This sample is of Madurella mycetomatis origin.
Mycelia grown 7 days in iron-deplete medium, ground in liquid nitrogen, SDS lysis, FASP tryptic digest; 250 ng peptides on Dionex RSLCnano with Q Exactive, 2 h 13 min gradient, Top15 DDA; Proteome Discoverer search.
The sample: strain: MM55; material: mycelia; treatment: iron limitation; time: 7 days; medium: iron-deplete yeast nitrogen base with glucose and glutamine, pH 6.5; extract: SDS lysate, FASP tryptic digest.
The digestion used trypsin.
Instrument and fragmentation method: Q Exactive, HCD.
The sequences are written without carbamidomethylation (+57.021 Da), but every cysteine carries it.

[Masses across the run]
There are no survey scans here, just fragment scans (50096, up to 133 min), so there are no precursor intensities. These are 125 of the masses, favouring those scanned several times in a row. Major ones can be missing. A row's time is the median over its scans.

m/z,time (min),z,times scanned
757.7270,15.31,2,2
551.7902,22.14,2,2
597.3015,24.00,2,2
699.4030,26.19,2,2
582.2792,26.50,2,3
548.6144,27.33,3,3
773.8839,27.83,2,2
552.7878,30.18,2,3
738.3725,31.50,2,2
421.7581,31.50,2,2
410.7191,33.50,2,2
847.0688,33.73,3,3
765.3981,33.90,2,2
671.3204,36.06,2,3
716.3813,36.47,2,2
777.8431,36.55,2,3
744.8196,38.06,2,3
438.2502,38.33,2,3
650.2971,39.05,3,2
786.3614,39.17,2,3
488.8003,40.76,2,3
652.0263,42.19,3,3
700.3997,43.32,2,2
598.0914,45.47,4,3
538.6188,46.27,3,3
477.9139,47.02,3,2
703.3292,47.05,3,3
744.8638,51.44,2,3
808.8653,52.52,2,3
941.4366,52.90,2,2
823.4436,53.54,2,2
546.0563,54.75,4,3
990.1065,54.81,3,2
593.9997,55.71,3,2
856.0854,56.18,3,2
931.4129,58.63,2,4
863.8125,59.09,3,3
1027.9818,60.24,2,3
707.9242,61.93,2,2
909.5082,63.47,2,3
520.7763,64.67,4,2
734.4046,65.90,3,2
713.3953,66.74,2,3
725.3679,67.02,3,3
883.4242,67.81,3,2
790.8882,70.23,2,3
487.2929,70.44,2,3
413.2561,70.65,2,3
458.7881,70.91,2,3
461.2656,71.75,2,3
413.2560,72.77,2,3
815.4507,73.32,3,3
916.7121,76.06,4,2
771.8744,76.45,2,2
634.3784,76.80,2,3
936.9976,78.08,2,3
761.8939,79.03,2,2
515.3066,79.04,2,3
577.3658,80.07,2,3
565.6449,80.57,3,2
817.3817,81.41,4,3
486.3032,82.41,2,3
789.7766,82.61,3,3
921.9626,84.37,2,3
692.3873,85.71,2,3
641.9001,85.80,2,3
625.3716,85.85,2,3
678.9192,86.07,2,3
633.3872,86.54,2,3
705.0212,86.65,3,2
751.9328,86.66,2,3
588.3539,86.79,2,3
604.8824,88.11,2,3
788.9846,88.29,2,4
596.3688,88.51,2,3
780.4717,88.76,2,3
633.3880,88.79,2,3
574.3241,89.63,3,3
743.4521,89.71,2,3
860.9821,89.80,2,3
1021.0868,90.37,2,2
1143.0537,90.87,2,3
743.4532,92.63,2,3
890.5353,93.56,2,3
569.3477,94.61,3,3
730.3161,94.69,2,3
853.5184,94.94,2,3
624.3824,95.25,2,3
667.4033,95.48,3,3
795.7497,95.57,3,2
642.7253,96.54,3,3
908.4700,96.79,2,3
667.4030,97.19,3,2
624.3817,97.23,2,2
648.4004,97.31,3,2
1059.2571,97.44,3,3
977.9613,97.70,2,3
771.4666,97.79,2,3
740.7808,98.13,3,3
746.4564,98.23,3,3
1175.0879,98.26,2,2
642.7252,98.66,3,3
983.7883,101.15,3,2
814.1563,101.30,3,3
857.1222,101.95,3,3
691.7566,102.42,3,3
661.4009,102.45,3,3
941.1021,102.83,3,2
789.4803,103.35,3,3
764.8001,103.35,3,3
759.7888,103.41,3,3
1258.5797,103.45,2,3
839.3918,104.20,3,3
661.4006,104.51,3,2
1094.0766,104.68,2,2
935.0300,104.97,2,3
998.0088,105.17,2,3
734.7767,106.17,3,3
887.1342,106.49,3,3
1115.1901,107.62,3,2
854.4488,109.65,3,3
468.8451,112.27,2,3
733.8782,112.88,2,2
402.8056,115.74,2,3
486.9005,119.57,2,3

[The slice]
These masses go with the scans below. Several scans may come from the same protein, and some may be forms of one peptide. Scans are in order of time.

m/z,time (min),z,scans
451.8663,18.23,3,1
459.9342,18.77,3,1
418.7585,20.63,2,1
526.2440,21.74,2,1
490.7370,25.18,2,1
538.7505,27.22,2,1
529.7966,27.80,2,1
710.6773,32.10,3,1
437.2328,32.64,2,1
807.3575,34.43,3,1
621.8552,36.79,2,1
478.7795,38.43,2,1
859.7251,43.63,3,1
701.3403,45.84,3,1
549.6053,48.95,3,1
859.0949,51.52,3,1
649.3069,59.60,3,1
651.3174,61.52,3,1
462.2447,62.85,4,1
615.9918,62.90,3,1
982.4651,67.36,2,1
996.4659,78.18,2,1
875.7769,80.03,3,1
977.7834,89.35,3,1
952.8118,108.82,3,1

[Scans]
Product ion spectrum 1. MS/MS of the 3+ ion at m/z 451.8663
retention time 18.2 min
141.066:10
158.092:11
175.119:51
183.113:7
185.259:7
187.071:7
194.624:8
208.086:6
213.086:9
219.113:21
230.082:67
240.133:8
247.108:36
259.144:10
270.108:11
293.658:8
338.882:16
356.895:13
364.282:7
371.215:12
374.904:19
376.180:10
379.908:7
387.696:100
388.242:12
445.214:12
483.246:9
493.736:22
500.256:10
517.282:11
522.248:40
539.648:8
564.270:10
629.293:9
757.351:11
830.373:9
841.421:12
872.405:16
Suggested sequence: YM(+15.99)GPDGAEEGRR (99%)
Protein: ATP-dependent RNA helicase DDX42 (MMYC01_200648, A0A175WGF8)
Peak labels: 175.119 -> y1, 388.242 -> y3, 194.624 -> y3^2+, 517.282 -> y4, 259.144 -> y4^2+, 387.696 -> y7^2+, 445.214 -> y8^2+, 493.736 -> y9^2+, 522.248 -> y10^2+, 158.092 -> y1-NH3, 371.215 -> y3-NH3, 500.256 -> y4-NH3, 247.108 -> b2-CH4SO, 187.071 -> int EG, 213.086 -> int PD, 270.108 -> int GPD

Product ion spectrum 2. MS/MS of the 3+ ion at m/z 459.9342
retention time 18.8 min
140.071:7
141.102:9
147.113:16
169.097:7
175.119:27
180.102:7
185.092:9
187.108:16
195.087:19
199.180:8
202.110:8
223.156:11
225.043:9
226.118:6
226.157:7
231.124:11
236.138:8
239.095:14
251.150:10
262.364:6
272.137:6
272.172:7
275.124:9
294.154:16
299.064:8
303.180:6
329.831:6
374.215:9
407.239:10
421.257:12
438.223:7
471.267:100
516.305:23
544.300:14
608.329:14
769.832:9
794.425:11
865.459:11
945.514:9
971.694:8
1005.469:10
Suggested sequence: IIHGVLHHPAQR (95%)
Protein: ATP-dependent RNA helicase DDX42 (MMYC01_200648, A0A175WGF8)
Peak labels: 175.119 -> y1, 303.180 -> y2, 374.215 -> y3, 471.267 -> y4, 236.138 -> y4^2+, 608.329 -> y5, 421.257 -> b4, 199.180 -> a2, 294.154 -> int HGV, 407.239 -> int IHGV

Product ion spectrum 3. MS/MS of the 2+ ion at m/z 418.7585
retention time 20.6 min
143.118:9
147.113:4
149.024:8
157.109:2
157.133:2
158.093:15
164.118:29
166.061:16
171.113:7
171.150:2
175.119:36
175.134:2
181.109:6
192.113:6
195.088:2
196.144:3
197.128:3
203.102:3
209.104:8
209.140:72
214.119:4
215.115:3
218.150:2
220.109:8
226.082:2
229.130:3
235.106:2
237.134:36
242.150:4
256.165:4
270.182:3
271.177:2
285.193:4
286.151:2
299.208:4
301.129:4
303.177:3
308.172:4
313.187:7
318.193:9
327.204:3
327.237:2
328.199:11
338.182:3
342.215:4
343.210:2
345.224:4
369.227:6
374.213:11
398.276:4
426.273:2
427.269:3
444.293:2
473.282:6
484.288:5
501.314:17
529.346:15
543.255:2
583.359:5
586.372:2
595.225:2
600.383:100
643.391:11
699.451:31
Suggested sequence: HLQIVAR (50%)
Protein: Neurofibromin (MMYC01_209510, A0A175VSC9), if the peptide is right
Peak labels: 175.119 -> y1, 345.224 -> y3, 586.372 -> y5, 699.451 -> y6, 157.109 -> y1-H2O, 158.093 -> y1-NH3, 229.130 -> y2-NH3, 328.199 -> y3-NH3

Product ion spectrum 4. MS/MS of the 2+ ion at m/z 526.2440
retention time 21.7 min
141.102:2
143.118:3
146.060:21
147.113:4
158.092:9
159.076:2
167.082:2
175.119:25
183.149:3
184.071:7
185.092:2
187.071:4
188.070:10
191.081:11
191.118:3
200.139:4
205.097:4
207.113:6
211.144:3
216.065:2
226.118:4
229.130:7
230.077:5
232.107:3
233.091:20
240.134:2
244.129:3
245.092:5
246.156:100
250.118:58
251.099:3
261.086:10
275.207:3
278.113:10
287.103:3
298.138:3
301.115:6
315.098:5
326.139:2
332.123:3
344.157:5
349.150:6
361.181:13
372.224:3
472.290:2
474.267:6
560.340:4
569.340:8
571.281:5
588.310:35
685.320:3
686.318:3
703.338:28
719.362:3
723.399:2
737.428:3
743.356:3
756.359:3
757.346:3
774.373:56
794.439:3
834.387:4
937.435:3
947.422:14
Suggested sequence: NYADNIDAR (99%)
Protein: ATP-dependent RNA helicase DDX42 (MMYC01_200648, A0A175WGF8)
Peak labels: 175.119 -> y1, 246.156 -> y2, 361.181 -> y3, 474.267 -> y4, 588.310 -> y5, 703.338 -> y6, 774.373 -> y7, 937.435 -> y8, 278.113 -> b2, 349.150 -> b3, 158.092 -> y1-NH3, 229.130 -> y2-NH3, 344.157 -> y3-NH3, 571.281 -> y5-NH3, 685.320 -> y6-H2O, 756.359 -> y7-H2O, 757.346 -> y7-NH3, 261.086 -> b2-NH3, 332.123 -> b3-NH3, 250.118 -> a2, 159.076 -> int AD-CO, 187.071 -> int AD, 230.077 -> int DN, 301.115 -> int ADN

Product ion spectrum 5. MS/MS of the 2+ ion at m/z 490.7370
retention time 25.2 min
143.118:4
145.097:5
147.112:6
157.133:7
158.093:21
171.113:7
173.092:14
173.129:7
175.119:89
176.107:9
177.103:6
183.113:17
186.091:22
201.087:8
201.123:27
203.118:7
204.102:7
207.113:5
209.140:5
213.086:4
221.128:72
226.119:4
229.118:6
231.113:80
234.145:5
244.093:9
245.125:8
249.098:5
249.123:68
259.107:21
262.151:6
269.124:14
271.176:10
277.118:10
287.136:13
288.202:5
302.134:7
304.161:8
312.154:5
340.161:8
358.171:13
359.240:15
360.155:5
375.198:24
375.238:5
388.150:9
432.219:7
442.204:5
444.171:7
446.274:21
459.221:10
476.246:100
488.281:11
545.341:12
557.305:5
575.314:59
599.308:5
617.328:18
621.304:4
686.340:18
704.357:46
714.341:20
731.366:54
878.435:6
Suggested sequence: EFEVTAER (99%)
Protein: ATP-dependent RNA helicase DDX42 (MMYC01_200648, A0A175WGF8)
Peak labels: 175.119 -> y1, 304.161 -> y2, 375.198 -> y3, 476.246 -> y4, 575.314 -> y5, 704.357 -> y6, 277.118 -> b2, 158.093 -> y1-NH3, 287.136 -> y2-NH3, 358.171 -> y3-NH3, 459.221 -> y4-NH3, 557.305 -> y5-H2O, 686.340 -> y6-H2O, 259.107 -> b2-H2O, 388.150 -> b3-H2O, 249.123 -> a2, 145.097 -> int TA-CO, 173.092 -> int TA, 173.129 -> int VT-CO, 183.113 -> int VT-H2O, 201.087 -> int AE, 201.123 -> int VT, 229.118 -> int EV, 302.134 -> int TAE

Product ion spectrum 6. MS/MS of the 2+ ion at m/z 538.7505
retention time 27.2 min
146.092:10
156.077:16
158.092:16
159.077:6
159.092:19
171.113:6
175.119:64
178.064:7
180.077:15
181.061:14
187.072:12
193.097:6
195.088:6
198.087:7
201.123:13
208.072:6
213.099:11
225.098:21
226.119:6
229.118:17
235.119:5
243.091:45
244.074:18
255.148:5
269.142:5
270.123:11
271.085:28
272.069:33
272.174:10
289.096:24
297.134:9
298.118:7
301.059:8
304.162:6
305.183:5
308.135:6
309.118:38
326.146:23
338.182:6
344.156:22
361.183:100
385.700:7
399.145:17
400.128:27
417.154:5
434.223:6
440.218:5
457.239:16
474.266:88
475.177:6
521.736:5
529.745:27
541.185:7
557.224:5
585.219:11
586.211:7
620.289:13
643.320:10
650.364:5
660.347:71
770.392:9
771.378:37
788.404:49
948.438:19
Suggested sequence: unassigned

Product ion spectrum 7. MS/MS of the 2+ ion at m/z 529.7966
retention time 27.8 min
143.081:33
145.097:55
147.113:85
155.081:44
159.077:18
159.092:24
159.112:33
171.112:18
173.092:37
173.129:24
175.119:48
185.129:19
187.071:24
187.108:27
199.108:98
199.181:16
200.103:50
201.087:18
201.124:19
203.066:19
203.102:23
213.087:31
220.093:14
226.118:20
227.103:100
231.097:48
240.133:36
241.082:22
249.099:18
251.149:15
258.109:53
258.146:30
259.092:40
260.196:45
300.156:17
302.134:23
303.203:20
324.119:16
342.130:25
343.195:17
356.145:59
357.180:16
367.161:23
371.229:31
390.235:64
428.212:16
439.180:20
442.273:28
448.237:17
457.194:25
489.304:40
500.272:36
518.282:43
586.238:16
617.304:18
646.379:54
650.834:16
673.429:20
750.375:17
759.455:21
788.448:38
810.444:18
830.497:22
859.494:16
Suggested sequence: GAAADAIVSGVK (99%)
Protein: ATP-dependent RNA helicase DDX42 (MMYC01_200648, A0A175WGF8)
Peak labels: 147.113 -> y1, 303.203 -> y3, 390.235 -> y4, 489.304 -> y5, 673.429 -> y7, 788.448 -> y8, 859.494 -> y9, 200.103 -> b3

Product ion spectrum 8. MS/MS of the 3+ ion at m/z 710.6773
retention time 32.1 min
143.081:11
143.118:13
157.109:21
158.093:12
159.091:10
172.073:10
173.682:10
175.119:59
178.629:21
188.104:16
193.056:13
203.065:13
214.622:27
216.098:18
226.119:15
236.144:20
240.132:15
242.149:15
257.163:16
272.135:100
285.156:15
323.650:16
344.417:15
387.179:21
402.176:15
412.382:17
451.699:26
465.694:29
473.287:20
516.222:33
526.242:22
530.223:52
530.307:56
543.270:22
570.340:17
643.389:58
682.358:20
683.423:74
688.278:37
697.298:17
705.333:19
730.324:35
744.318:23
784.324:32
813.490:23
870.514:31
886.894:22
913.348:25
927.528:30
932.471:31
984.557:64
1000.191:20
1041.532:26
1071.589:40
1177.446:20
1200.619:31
Suggested sequence: RRDDEEEESGGGGLLGNLAR (99%)
Protein: ATP-dependent RNA helicase DDX42 (MMYC01_200648, A0A175WGF8)
Peak labels: 175.119 -> y1, 473.287 -> y4, 530.307 -> y5, 643.389 -> y6, 813.490 -> y8, 870.514 -> y9, 927.528 -> y10, 984.557 -> y11, 1071.589 -> y12, 1200.619 -> y13, 157.109 -> b2^2+, 214.622 -> b3^2+, 543.270 -> b4, 272.135 -> b4^2+, 465.694 -> b7^2+, 530.223 -> b8^2+, 744.318 -> b14^2+, 158.093 -> y1-NH3, 526.242 -> b4-NH3, 784.324 -> b6-NH3, 913.348 -> b7-NH3, 172.073 -> int GN, 285.156 -> int LGN

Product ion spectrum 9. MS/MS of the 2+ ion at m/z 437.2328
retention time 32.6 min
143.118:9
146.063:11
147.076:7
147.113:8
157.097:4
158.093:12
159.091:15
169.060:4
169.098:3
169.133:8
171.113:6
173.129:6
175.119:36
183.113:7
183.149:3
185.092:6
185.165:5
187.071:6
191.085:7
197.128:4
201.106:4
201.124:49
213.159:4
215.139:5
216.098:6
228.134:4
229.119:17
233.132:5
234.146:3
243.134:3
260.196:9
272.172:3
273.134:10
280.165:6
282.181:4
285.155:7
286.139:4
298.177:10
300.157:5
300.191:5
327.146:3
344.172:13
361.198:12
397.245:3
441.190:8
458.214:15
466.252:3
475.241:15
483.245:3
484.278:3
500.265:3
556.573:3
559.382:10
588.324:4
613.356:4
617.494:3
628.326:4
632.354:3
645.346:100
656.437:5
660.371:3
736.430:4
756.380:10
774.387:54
Suggested sequence: VEGLNWR (99%)
Protein: ATP-dependent RNA helicase DDX42 (MMYC01_200648, A0A175WGF8)
Peak labels: 175.119 -> y1, 361.198 -> y2, 475.241 -> y3, 588.324 -> y4, 645.346 -> y5, 774.387 -> y6, 229.119 -> b2, 286.139 -> b3, 158.093 -> y1-NH3, 344.172 -> y2-NH3, 458.214 -> y3-NH3, 628.326 -> y5-NH3, 756.380 -> y6-H2O, 201.124 -> a2, 143.118 -> int GL-CO, 169.060 -> int EG-H2O, 171.113 -> int GL, 187.071 -> int EG, 228.134 -> int LN, 285.155 -> int GLN, 300.157 -> int EGL, 159.091 -> imm(W)

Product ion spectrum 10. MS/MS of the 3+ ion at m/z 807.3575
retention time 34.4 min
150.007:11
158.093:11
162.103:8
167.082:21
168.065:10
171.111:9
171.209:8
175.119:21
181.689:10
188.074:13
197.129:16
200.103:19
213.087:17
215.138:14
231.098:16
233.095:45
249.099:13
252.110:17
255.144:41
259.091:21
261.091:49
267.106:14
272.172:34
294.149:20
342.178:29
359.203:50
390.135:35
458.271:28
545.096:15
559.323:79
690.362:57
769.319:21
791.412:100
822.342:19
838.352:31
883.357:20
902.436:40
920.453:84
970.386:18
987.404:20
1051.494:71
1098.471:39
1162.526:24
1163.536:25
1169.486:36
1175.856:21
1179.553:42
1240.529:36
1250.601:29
Suggested sequence: MEEIEHNSQAAQMETMTVSPR isolated at M+1 (90%)
Protein: ATP-dependent RNA helicase DDX42 (MMYC01_200648, A0A175WGF8)
Peak labels: 175.119 -> y1, 272.172 -> y2, 359.203 -> y3, 458.271 -> y4, 559.323 -> y5, 690.362 -> y6, 791.412 -> y7, 920.453 -> y8, 1051.494 -> y9, 1179.553 -> y10, 1250.601 -> y11, 261.091 -> b2, 390.135 -> b3, 769.319 -> b6, 883.357 -> b7, 970.386 -> b8, 1098.471 -> b9, 1169.486 -> b10, 1240.529 -> b11, 158.093 -> y1-NH3, 255.144 -> y2-NH3, 342.178 -> y3-NH3, 902.436 -> y8-H2O, 1162.526 -> y10-NH3, 233.095 -> a2, 200.103 -> int QA, 213.087 -> int ET-H2O, 231.098 -> int ET, 252.110 -> int HN, 259.091 -> int EE, 1163.536 -> y10-NH3 M+1

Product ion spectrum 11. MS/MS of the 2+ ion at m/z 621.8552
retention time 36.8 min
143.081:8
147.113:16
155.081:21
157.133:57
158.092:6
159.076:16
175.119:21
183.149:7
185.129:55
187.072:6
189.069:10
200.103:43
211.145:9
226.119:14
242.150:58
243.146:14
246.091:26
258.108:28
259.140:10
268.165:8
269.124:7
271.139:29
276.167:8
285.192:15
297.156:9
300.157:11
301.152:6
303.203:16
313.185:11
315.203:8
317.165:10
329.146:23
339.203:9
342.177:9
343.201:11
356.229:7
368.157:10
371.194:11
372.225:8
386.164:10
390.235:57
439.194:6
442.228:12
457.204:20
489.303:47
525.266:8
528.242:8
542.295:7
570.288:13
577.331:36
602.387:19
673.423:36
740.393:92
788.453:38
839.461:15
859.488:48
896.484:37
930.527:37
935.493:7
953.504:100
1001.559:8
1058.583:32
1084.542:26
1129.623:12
Against scan 7, this peptide measures about 184.12 Da heavier. Recurring here: scan 7's y1, y3, y4, y5, y7, y8 and y9.
Suggested sequence: IAGAAADAIVSGVK (99%)
Protein: ATP-dependent RNA helicase DDX42 (MMYC01_200648, A0A175WGF8)
Peak labels: 147.113 -> y1, 303.203 -> y3, 390.235 -> y4, 489.303 -> y5, 602.387 -> y6, 673.423 -> y7, 788.453 -> y8, 859.488 -> y9, 930.527 -> y10, 1001.559 -> y11, 1058.583 -> y12, 1129.623 -> y13, 185.129 -> b2, 242.150 -> b3, 313.185 -> b4, 570.288 -> b7, 285.192 -> y3-H2O, 372.225 -> y4-H2O, 157.133 -> a2, 542.295 -> a7, 143.081 -> int AA, 159.076 -> int AD-CO, 187.072 -> int AD, 200.103 -> int AGA, 258.108 -> int AAD, 271.139 -> int AGAA, 300.157 -> int DAI, 329.146 -> int AAAD, 371.194 -> int ADAI

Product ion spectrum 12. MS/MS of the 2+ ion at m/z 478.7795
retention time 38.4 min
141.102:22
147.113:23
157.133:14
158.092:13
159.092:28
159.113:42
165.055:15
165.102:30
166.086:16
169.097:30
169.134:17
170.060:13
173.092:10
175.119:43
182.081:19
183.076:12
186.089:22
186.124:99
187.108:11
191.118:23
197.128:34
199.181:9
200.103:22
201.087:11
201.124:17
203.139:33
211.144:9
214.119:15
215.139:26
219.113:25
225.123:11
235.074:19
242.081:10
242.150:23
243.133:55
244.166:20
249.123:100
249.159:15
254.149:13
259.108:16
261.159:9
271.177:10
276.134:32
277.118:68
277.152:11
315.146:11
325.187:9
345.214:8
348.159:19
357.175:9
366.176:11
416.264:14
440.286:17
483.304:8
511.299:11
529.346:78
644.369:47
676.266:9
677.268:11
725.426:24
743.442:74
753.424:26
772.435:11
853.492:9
Suggested sequence: NVVDLQLR (95%)
Protein: Neuronal-specific septin-3 (MMYC01_200795, A0A175WFK3)
Peak labels: 175.119 -> y1, 416.264 -> y3, 529.346 -> y4, 644.369 -> y5, 743.442 -> y6, 214.119 -> b2, 158.092 -> y1-NH3, 271.177 -> y2-NH3, 725.426 -> y6-H2O, 186.124 -> a2, 357.175 -> int DLQ

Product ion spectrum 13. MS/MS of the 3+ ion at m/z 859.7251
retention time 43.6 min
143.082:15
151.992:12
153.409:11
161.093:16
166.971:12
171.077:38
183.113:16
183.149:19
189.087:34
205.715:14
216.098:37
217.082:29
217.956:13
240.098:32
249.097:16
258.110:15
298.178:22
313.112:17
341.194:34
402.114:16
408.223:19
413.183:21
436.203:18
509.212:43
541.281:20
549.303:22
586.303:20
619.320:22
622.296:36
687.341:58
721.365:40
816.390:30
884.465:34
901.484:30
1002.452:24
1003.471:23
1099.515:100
Suggested sequence: NEQHIVFEDDYSTDPTHSMLAK (60%)
Protein: ATP-dependent RNA helicase DDX42 (MMYC01_200648, A0A175WGF8), if the peptide is right
Peak labels: 549.303 -> y5, 884.465 -> y8, 509.212 -> b4, 622.296 -> b5, 721.365 -> b6, 216.098 -> a2

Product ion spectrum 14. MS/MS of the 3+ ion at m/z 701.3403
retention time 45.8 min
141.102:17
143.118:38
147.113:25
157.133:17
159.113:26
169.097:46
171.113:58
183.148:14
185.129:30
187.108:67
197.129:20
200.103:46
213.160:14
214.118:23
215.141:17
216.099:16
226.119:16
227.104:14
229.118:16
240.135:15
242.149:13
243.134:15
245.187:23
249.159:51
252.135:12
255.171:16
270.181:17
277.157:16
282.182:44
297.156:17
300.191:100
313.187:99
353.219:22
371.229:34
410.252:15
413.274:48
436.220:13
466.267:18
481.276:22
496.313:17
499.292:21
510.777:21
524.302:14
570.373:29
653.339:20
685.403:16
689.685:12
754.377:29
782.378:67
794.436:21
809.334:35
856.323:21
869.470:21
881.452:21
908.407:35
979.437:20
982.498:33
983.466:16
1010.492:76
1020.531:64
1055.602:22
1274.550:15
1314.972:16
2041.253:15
Suggested sequence: RGPVNEEVELAVDEETGMK (99%)
Protein: ATP-dependent RNA helicase DDX42 (MMYC01_200648, A0A175WGF8)
Peak labels: 147.113 -> y1, 436.220 -> y4, 809.334 -> y7, 908.407 -> y8, 979.437 -> y9, 410.252 -> b4, 524.302 -> b5, 653.339 -> b6, 782.378 -> b7, 881.452 -> b8, 1010.492 -> b9, 982.498 -> a9

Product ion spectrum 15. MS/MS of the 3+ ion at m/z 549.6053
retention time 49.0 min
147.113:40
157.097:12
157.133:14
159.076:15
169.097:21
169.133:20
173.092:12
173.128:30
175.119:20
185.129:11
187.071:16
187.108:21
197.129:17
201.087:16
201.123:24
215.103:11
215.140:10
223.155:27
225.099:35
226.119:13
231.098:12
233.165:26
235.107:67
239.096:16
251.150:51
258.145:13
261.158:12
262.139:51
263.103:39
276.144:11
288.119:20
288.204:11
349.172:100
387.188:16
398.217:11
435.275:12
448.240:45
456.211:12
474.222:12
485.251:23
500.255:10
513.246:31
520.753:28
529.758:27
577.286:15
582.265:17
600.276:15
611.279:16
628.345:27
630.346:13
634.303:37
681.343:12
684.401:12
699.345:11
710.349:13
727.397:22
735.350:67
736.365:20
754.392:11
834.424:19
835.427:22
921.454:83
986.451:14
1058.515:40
Suggested sequence: GGVDFLHSVTGEVSDK (99%)
Protein: ATP-dependent RNA helicase DDX42 (MMYC01_200648, A0A175WGF8)
Peak labels: 147.113 -> y1, 262.139 -> y2, 349.172 -> y3, 448.240 -> y4, 577.286 -> y5, 634.303 -> y6, 735.350 -> y7, 834.424 -> y8, 921.454 -> y9, 1058.515 -> y10, 529.758 -> y10^2+, 520.753 -> y10-H2O^2+, 258.145 -> int VTG, 288.119 -> int TGE, 387.188 -> int VTGE, 398.217 -> int FLH, 485.251 -> int FLHS, 513.246 -> int DFLH

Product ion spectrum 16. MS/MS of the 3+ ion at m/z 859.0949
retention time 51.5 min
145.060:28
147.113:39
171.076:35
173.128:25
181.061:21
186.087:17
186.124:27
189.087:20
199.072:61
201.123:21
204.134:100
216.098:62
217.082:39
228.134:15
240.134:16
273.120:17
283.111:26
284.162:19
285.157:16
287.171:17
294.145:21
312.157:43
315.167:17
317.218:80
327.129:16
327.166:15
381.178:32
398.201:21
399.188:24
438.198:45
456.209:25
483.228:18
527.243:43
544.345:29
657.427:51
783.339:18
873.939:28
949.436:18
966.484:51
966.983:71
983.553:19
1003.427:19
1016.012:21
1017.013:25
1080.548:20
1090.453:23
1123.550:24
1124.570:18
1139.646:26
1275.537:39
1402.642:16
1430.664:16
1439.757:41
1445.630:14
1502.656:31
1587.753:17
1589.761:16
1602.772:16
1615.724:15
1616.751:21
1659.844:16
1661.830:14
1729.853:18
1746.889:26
Suggested sequence: ESISGAVGQSGYGGADRPNDLGGLLGK (99%)
Protein: ATP-dependent RNA helicase DDX42 (MMYC01_200648, A0A175WGF8)
Peak labels: 147.113 -> y1, 204.134 -> y2, 317.218 -> y3, 544.345 -> y6, 657.427 -> y7, 983.553 -> y10, 1139.646 -> y11, 1439.757 -> y15, 1659.844 -> y17, 1746.889 -> y18, 873.939 -> y18^2+, 966.484 -> y20^2+, 1016.012 -> y21^2+, 1123.550 -> y24^2+, 217.082 -> b2, 186.124 -> y2-H2O, 1729.853 -> y18-NH3, 199.072 -> b2-H2O, 312.157 -> b3-H2O, 399.188 -> b4-H2O, 456.209 -> b5-H2O, 527.243 -> b6-H2O, 189.087 -> a2, 145.060 -> int SG, 173.128 -> int SI-CO, 186.087 -> int GQ, 201.123 -> int SI, 216.098 -> int QS, 228.134 -> int GAV, 273.120 -> int GQS, 285.157 -> int VGQ, 315.167 -> int SGAV, 327.129 -> int PND, 483.228 -> int DRPN, 966.983 -> y20^2+ M+1

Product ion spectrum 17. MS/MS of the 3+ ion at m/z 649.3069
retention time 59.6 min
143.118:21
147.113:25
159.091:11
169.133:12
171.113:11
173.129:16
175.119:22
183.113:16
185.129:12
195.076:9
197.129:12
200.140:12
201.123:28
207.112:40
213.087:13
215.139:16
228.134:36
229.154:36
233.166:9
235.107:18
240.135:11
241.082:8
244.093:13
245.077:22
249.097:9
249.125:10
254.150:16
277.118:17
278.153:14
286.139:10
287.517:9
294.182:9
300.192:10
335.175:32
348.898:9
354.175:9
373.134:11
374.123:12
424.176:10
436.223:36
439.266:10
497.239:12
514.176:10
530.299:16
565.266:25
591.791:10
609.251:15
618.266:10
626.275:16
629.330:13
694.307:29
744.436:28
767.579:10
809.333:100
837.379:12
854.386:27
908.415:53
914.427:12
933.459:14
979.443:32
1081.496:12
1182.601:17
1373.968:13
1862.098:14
Compared with scan 14, the neutral mass is about 156.10 Da lighter. Shared peaks include scan 14's y1, y4, y7, y8 and y9. Shifted by that mass: scan 14's b4 to 254.150 (b3 here), b6 to 497.239 (b5 here), b7 to 626.275 (b6 here), b9 to 854.386 (b8 here).
Suggested sequence: GPVNEEVELAVDEETGMK (99%)
Protein: ATP-dependent RNA helicase DDX42 (MMYC01_200648, A0A175WGF8)
Peak labels: 147.113 -> y1, 278.153 -> y2, 335.175 -> y3, 436.223 -> y4, 565.266 -> y5, 694.307 -> y6, 809.333 -> y7, 908.415 -> y8, 979.443 -> y9, 254.150 -> b3, 497.239 -> b5, 626.275 -> b6, 854.386 -> b8, 609.251 -> b6-NH3, 286.139 -> int AVD, 373.134 -> int NEE

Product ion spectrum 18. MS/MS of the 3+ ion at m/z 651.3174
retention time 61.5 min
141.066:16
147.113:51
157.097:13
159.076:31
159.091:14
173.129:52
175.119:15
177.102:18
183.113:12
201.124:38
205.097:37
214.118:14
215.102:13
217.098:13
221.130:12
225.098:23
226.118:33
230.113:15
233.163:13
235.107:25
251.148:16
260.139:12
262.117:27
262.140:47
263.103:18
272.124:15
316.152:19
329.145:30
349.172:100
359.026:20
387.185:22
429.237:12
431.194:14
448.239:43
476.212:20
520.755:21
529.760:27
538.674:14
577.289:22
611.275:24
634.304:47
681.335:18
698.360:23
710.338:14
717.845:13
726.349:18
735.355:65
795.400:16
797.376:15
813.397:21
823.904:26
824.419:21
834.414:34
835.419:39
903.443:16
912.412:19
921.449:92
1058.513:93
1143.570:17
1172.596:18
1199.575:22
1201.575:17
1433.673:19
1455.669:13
Against scan 15, the neutral mass is about 305.14 Da heavier. Shared peaks include that scan's y4, y5, y6, y7, y8, y9, y10 and y10^2+.
Suggested sequence: GTFGGVDFLHSVTGEVSDK (99%)
Protein: ATP-dependent RNA helicase DDX42 (MMYC01_200648, A0A175WGF8)
Peak labels: 147.113 -> y1, 262.140 -> y2, 349.172 -> y3, 448.239 -> y4, 577.289 -> y5, 634.304 -> y6, 735.355 -> y7, 834.414 -> y8, 921.449 -> y9, 1058.513 -> y10, 529.760 -> y10^2+, 795.400 -> y15^2+, 823.904 -> y16^2+, 159.076 -> b2, 903.443 -> y9-H2O, 520.755 -> y10-H2O^2+, 141.066 -> b2-H2O, 1199.575 -> b12-H2O, 157.097 -> int GV, 173.129 -> int VT-CO, 177.102 -> int FG-CO, 183.113 -> int VT-H2O, 201.124 -> int VT, 205.097 -> int FG, 214.118 -> int GGV, 215.102 -> int VD, 225.098 -> int HS, 235.107 -> int DF-CO, 251.148 -> int LH, 262.117 -> int FGG, 263.103 -> int DF, 272.124 -> int GVD, 316.152 -> int EVS, 329.145 -> int GGVD, 387.185 -> int VTGE

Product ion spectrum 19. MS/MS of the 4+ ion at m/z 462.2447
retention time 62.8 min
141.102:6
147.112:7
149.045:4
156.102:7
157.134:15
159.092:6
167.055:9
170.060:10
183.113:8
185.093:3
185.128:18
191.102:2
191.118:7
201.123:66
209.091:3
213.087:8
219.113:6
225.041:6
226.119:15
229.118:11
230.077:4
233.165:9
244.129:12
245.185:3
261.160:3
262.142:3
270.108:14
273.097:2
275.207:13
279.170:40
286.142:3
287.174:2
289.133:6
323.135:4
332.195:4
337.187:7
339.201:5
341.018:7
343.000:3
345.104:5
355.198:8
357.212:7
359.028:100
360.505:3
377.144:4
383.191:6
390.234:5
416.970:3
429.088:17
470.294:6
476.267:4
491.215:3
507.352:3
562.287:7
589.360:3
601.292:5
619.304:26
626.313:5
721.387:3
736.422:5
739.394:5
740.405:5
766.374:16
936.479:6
Suggested sequence: DLLDKIPDGLFGGDDKK (99%)
Protein: ATP-dependent RNA helicase DDX42 (MMYC01_200648, A0A175WGF8)
Peak labels: 147.112 -> y1, 275.207 -> y2, 390.234 -> y3, 562.287 -> y5, 619.304 -> y6, 766.374 -> y7, 936.479 -> y9, 229.118 -> b2, 244.129 -> y4-H2O^2+, 601.292 -> y6-H2O, 201.123 -> a2, 230.077 -> int GGD, 270.108 -> int PDG, 286.142 -> int DGL, 345.104 -> int GGDD, 357.212 -> int LDK, 377.144 -> int FGGD, 383.191 -> int IPDG, 470.294 -> int LLDK

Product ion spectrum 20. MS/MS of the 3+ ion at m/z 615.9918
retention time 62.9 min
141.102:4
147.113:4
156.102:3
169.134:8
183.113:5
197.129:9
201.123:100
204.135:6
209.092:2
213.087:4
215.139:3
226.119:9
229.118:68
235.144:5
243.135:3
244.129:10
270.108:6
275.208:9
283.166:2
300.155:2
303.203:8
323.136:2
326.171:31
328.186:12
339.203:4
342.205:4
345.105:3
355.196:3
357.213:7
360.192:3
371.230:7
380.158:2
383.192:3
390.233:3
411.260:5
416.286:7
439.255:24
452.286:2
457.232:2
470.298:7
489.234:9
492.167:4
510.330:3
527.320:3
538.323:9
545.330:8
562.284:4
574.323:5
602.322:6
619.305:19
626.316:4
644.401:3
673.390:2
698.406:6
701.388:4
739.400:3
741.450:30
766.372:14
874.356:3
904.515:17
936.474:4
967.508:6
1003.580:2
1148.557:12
The same neutral mass as scan 19, in a different charge state and at about the same time. The peaks in common include that scan's b2, y1, y2, y3, y5, y6, y7 and y9.
Suggested sequence: DLLDKIPDGLFGGDDKK (99%)
Protein: ATP-dependent RNA helicase DDX42 (MMYC01_200648, A0A175WGF8)
Peak labels: 147.113 -> y1, 275.208 -> y2, 390.233 -> y3, 562.284 -> y5, 619.305 -> y6, 766.372 -> y7, 936.474 -> y9, 1148.557 -> y11, 229.118 -> b2, 342.205 -> b3, 457.232 -> b4, 698.406 -> b6, 967.508 -> b9, 244.129 -> y4-H2O^2+, 201.123 -> a2, 213.087 -> int PD, 270.108 -> int PDG, 326.171 -> int IPD, 345.105 -> int GGDD, 357.213 -> int LDK, 383.192 -> int IPDG, 470.298 -> int LLDK

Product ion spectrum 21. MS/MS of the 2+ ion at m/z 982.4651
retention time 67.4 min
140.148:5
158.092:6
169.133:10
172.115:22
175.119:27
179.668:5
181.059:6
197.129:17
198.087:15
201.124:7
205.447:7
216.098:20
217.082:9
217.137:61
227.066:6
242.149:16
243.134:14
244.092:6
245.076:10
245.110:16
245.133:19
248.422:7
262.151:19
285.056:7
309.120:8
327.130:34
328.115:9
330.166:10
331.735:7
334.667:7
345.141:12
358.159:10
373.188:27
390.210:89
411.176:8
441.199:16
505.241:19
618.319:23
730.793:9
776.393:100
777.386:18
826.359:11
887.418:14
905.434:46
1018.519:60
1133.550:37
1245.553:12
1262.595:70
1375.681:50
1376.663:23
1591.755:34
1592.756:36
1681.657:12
Suggested sequence: MIQSEIEDLEGTLDQSR (99%)
Protein: ATP-dependent RNA helicase DDX42 (MMYC01_200648, A0A175WGF8)
Peak labels: 175.119 -> y1, 262.151 -> y2, 390.210 -> y3, 505.241 -> y4, 618.319 -> y5, 776.393 -> y7, 905.434 -> y8, 1018.519 -> y9, 1133.550 -> y10, 1262.595 -> y11, 1375.681 -> y12, 1591.755 -> y14, 245.133 -> b2, 373.188 -> b3, 1245.553 -> b11, 158.092 -> y1-NH3, 887.418 -> y8-H2O, 217.137 -> a2, 198.087 -> int QS-H2O, 216.098 -> int QS, 217.082 -> int SE, 227.066 -> int ED-H2O, 242.149 -> int IQ, 243.134 -> int EI, 244.092 -> int DQ, 245.076 -> int ED, 327.130 -> int QSE-H2O, 330.166 -> int SEI, 345.141 -> int QSE, 358.159 -> int IED, 1592.756 -> y14 M+1

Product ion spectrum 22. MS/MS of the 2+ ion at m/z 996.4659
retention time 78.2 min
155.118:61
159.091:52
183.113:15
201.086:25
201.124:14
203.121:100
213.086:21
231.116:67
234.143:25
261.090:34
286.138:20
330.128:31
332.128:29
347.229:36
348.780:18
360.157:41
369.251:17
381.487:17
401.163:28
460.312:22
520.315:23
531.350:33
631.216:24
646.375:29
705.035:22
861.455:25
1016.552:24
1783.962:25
Suggested sequence: VMEAWDDEGVDVDALLSK (90%)
Protein: ATP-dependent RNA helicase DDX42 (MMYC01_200648, A0A175WGF8)
Peak labels: 234.143 -> y2, 347.229 -> y3, 460.312 -> y4, 531.350 -> y5, 646.375 -> y6, 1016.552 -> y10, 231.116 -> b2, 360.157 -> b3, 203.121 -> a2, 183.113 -> int LS-H2O, 201.086 -> int EA, 201.124 -> int LS, 261.090 -> int ME, 286.138 -> int EGV, 330.128 -> int DVD, 332.128 -> int MEA, 401.163 -> int DEGV, 159.091 -> imm(W)

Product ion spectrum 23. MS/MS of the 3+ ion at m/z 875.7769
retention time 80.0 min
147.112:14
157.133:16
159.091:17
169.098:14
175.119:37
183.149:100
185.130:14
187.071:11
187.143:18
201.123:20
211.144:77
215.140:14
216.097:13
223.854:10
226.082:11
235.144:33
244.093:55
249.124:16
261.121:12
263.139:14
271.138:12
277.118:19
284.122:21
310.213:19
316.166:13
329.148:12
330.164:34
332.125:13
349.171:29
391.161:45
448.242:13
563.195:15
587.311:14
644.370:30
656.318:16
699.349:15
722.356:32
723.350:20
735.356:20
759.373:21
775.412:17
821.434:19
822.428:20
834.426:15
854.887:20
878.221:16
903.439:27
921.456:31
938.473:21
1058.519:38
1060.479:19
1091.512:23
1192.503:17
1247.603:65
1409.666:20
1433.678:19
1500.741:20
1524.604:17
Suggested sequence: VYPIVTGTFGGVDFLHSVTGEVSDK isolated at M+1 (90%)
Protein: ATP-dependent RNA helicase DDX42 (MMYC01_200648, A0A175WGF8)
Peak labels: 147.112 -> y1, 349.171 -> y3, 448.242 -> y4, 735.356 -> y7, 834.426 -> y8, 921.456 -> y9, 1058.519 -> y10, 1433.678 -> y13, 263.139 -> b2, 903.439 -> y9-H2O, 235.144 -> a2

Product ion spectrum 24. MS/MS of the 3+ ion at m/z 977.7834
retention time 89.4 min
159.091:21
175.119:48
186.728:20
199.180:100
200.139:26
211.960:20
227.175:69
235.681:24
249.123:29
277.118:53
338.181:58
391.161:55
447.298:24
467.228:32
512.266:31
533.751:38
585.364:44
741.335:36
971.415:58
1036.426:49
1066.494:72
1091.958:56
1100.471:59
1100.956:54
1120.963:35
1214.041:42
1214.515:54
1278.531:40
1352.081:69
Suggested sequence: LIFENIQ(+0.98)EWWEQMDEGQREEYR isolated at M+2 (45%); LIFENIQEWWEQ(+0.98)MDEGQREEYR isolated at M+2 (20%); LIFEN(+0.98)IQEWWEQMDEGQREEYR isolated at M+2 (15%); LIFENIQEWWEQMDEGQREEYR isolated at M+3 (5%)
Protein: ATP-dependent RNA helicase DDX42 (MMYC01_200648, A0A175WGF8)
Peak labels for the leading candidate: 175.119 -> y1, 338.181 -> y2, 467.228 -> y3, 1066.494 -> y8, 533.751 -> y8^2+, 971.415 -> y14^2+, 1100.471 -> y16^2+, 1214.041 -> y18^2+, 1278.531 -> y19^2+, 1352.081 -> y20^2+, 227.175 -> b2, 1091.958 -> y16-NH3^2+, 199.180 -> a2, 249.123 -> int FE-CO, 277.118 -> int FE, 391.161 -> int FEN, 159.091 -> imm(W)

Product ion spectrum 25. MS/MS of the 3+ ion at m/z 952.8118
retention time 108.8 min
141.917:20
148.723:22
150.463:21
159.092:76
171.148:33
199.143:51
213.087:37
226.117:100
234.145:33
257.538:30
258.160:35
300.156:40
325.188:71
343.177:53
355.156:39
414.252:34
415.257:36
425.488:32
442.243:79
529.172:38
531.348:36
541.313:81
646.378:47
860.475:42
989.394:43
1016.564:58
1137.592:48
Against scan 22, this peptide measures about 864.50 Da heavier. Shared peaks include scan 22's y2, y5, y6 and y10.
Suggested sequence: VVGWVVPQVMEAWDDEGVDVDALLSK (90%)
Protein: ATP-dependent RNA helicase DDX42 (MMYC01_200648, A0A175WGF8)
Peak labels: 234.145 -> y2, 531.348 -> y5, 646.378 -> y6, 860.475 -> y8, 1016.564 -> y10, 199.143 -> b2, 442.243 -> b4, 541.313 -> b5, 171.148 -> a2, 414.252 -> a4, 226.117 -> int PQ, 300.156 -> int DAL, 325.188 -> int VPQ, 343.177 -> int VGW, 159.092 -> imm(W)

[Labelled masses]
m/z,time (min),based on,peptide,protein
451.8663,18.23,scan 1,YM(+15.99)GPDGAEEGRR,ATP-dependent RNA helicase DDX42 (A0A175WGF8)
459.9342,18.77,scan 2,IIHGVLHHPAQR,ATP-dependent RNA helicase DDX42 (A0A175WGF8)
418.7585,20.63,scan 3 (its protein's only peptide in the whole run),HLQIVAR (uncertain),"Neurofibromin (A0A175VSC9), if the peptide is right (rests on one peptide)"
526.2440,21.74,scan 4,NYADNIDAR,ATP-dependent RNA helicase DDX42 (A0A175WGF8)
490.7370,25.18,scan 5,EFEVTAER,ATP-dependent RNA helicase DDX42 (A0A175WGF8)
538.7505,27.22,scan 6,not assigned,-
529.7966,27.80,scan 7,GAAADAIVSGVK,ATP-dependent RNA helicase DDX42 (A0A175WGF8)
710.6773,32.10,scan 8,RRDDEEEESGGGGLLGNLAR,ATP-dependent RNA helicase DDX42 (A0A175WGF8)
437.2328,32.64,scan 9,VEGLNWR,ATP-dependent RNA helicase DDX42 (A0A175WGF8)
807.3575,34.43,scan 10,MEEIEHNSQAAQMETMTVSPR isolated at M+1,ATP-dependent RNA helicase DDX42 (A0A175WGF8)
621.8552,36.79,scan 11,IAGAAADAIVSGVK,ATP-dependent RNA helicase DDX42 (A0A175WGF8)
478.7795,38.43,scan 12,NVVDLQLR,Neuronal-specific septin-3 (A0A175WFK3)
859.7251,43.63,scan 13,NEQHIVFEDDYSTDPTHSMLAK (uncertain),"ATP-dependent RNA helicase DDX42 (A0A175WGF8), if the peptide is right"
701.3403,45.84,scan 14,RGPVNEEVELAVDEETGMK,ATP-dependent RNA helicase DDX42 (A0A175WGF8)
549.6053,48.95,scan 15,GGVDFLHSVTGEVSDK,ATP-dependent RNA helicase DDX42 (A0A175WGF8)
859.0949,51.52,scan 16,ESISGAVGQSGYGGADRPNDLGGLLGK,ATP-dependent RNA helicase DDX42 (A0A175WGF8)
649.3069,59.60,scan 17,GPVNEEVELAVDEETGMK,ATP-dependent RNA helicase DDX42 (A0A175WGF8)
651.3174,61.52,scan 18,GTFGGVDFLHSVTGEVSDK,ATP-dependent RNA helicase DDX42 (A0A175WGF8)
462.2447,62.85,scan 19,DLLDKIPDGLFGGDDKK,ATP-dependent RNA helicase DDX42 (A0A175WGF8)
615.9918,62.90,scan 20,DLLDKIPDGLFGGDDKK,ATP-dependent RNA helicase DDX42 (A0A175WGF8)
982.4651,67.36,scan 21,MIQSEIEDLEGTLDQSR,ATP-dependent RNA helicase DDX42 (A0A175WGF8)
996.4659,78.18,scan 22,VMEAWDDEGVDVDALLSK,ATP-dependent RNA helicase DDX42 (A0A175WGF8)
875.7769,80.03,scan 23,VYPIVTGTFGGVDFLHSVTGEVSDK isolated at M+1,ATP-dependent RNA helicase DDX42 (A0A175WGF8)
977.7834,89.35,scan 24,LIFENIQ(+0.98)EWWEQMDEGQREEYR isolated at M+2 (uncertain),ATP-dependent RNA helicase DDX42 (A0A175WGF8)
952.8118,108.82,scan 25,VVGWVVPQVMEAWDDEGVDVDALLSK,ATP-dependent RNA helicase DDX42 (A0A175WGF8)

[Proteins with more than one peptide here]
- Scans 1, 2, 4, 5, 7, 8, 9, 10, 11, 14, 15, 16, 17, 18, 19, 20, 21, 22, 23, 24 and 25: 20 peptides of ATP-dependent RNA helicase DDX42 (MMYC01_200648, A0A175WGF8). These scans cover residues 37-43, 117-124, 139-147, 154-172, 267-308, 317-333, 336-356, 482-553, 597-637 and 798-817 of its 837 residues. Scan 13 may belong here too.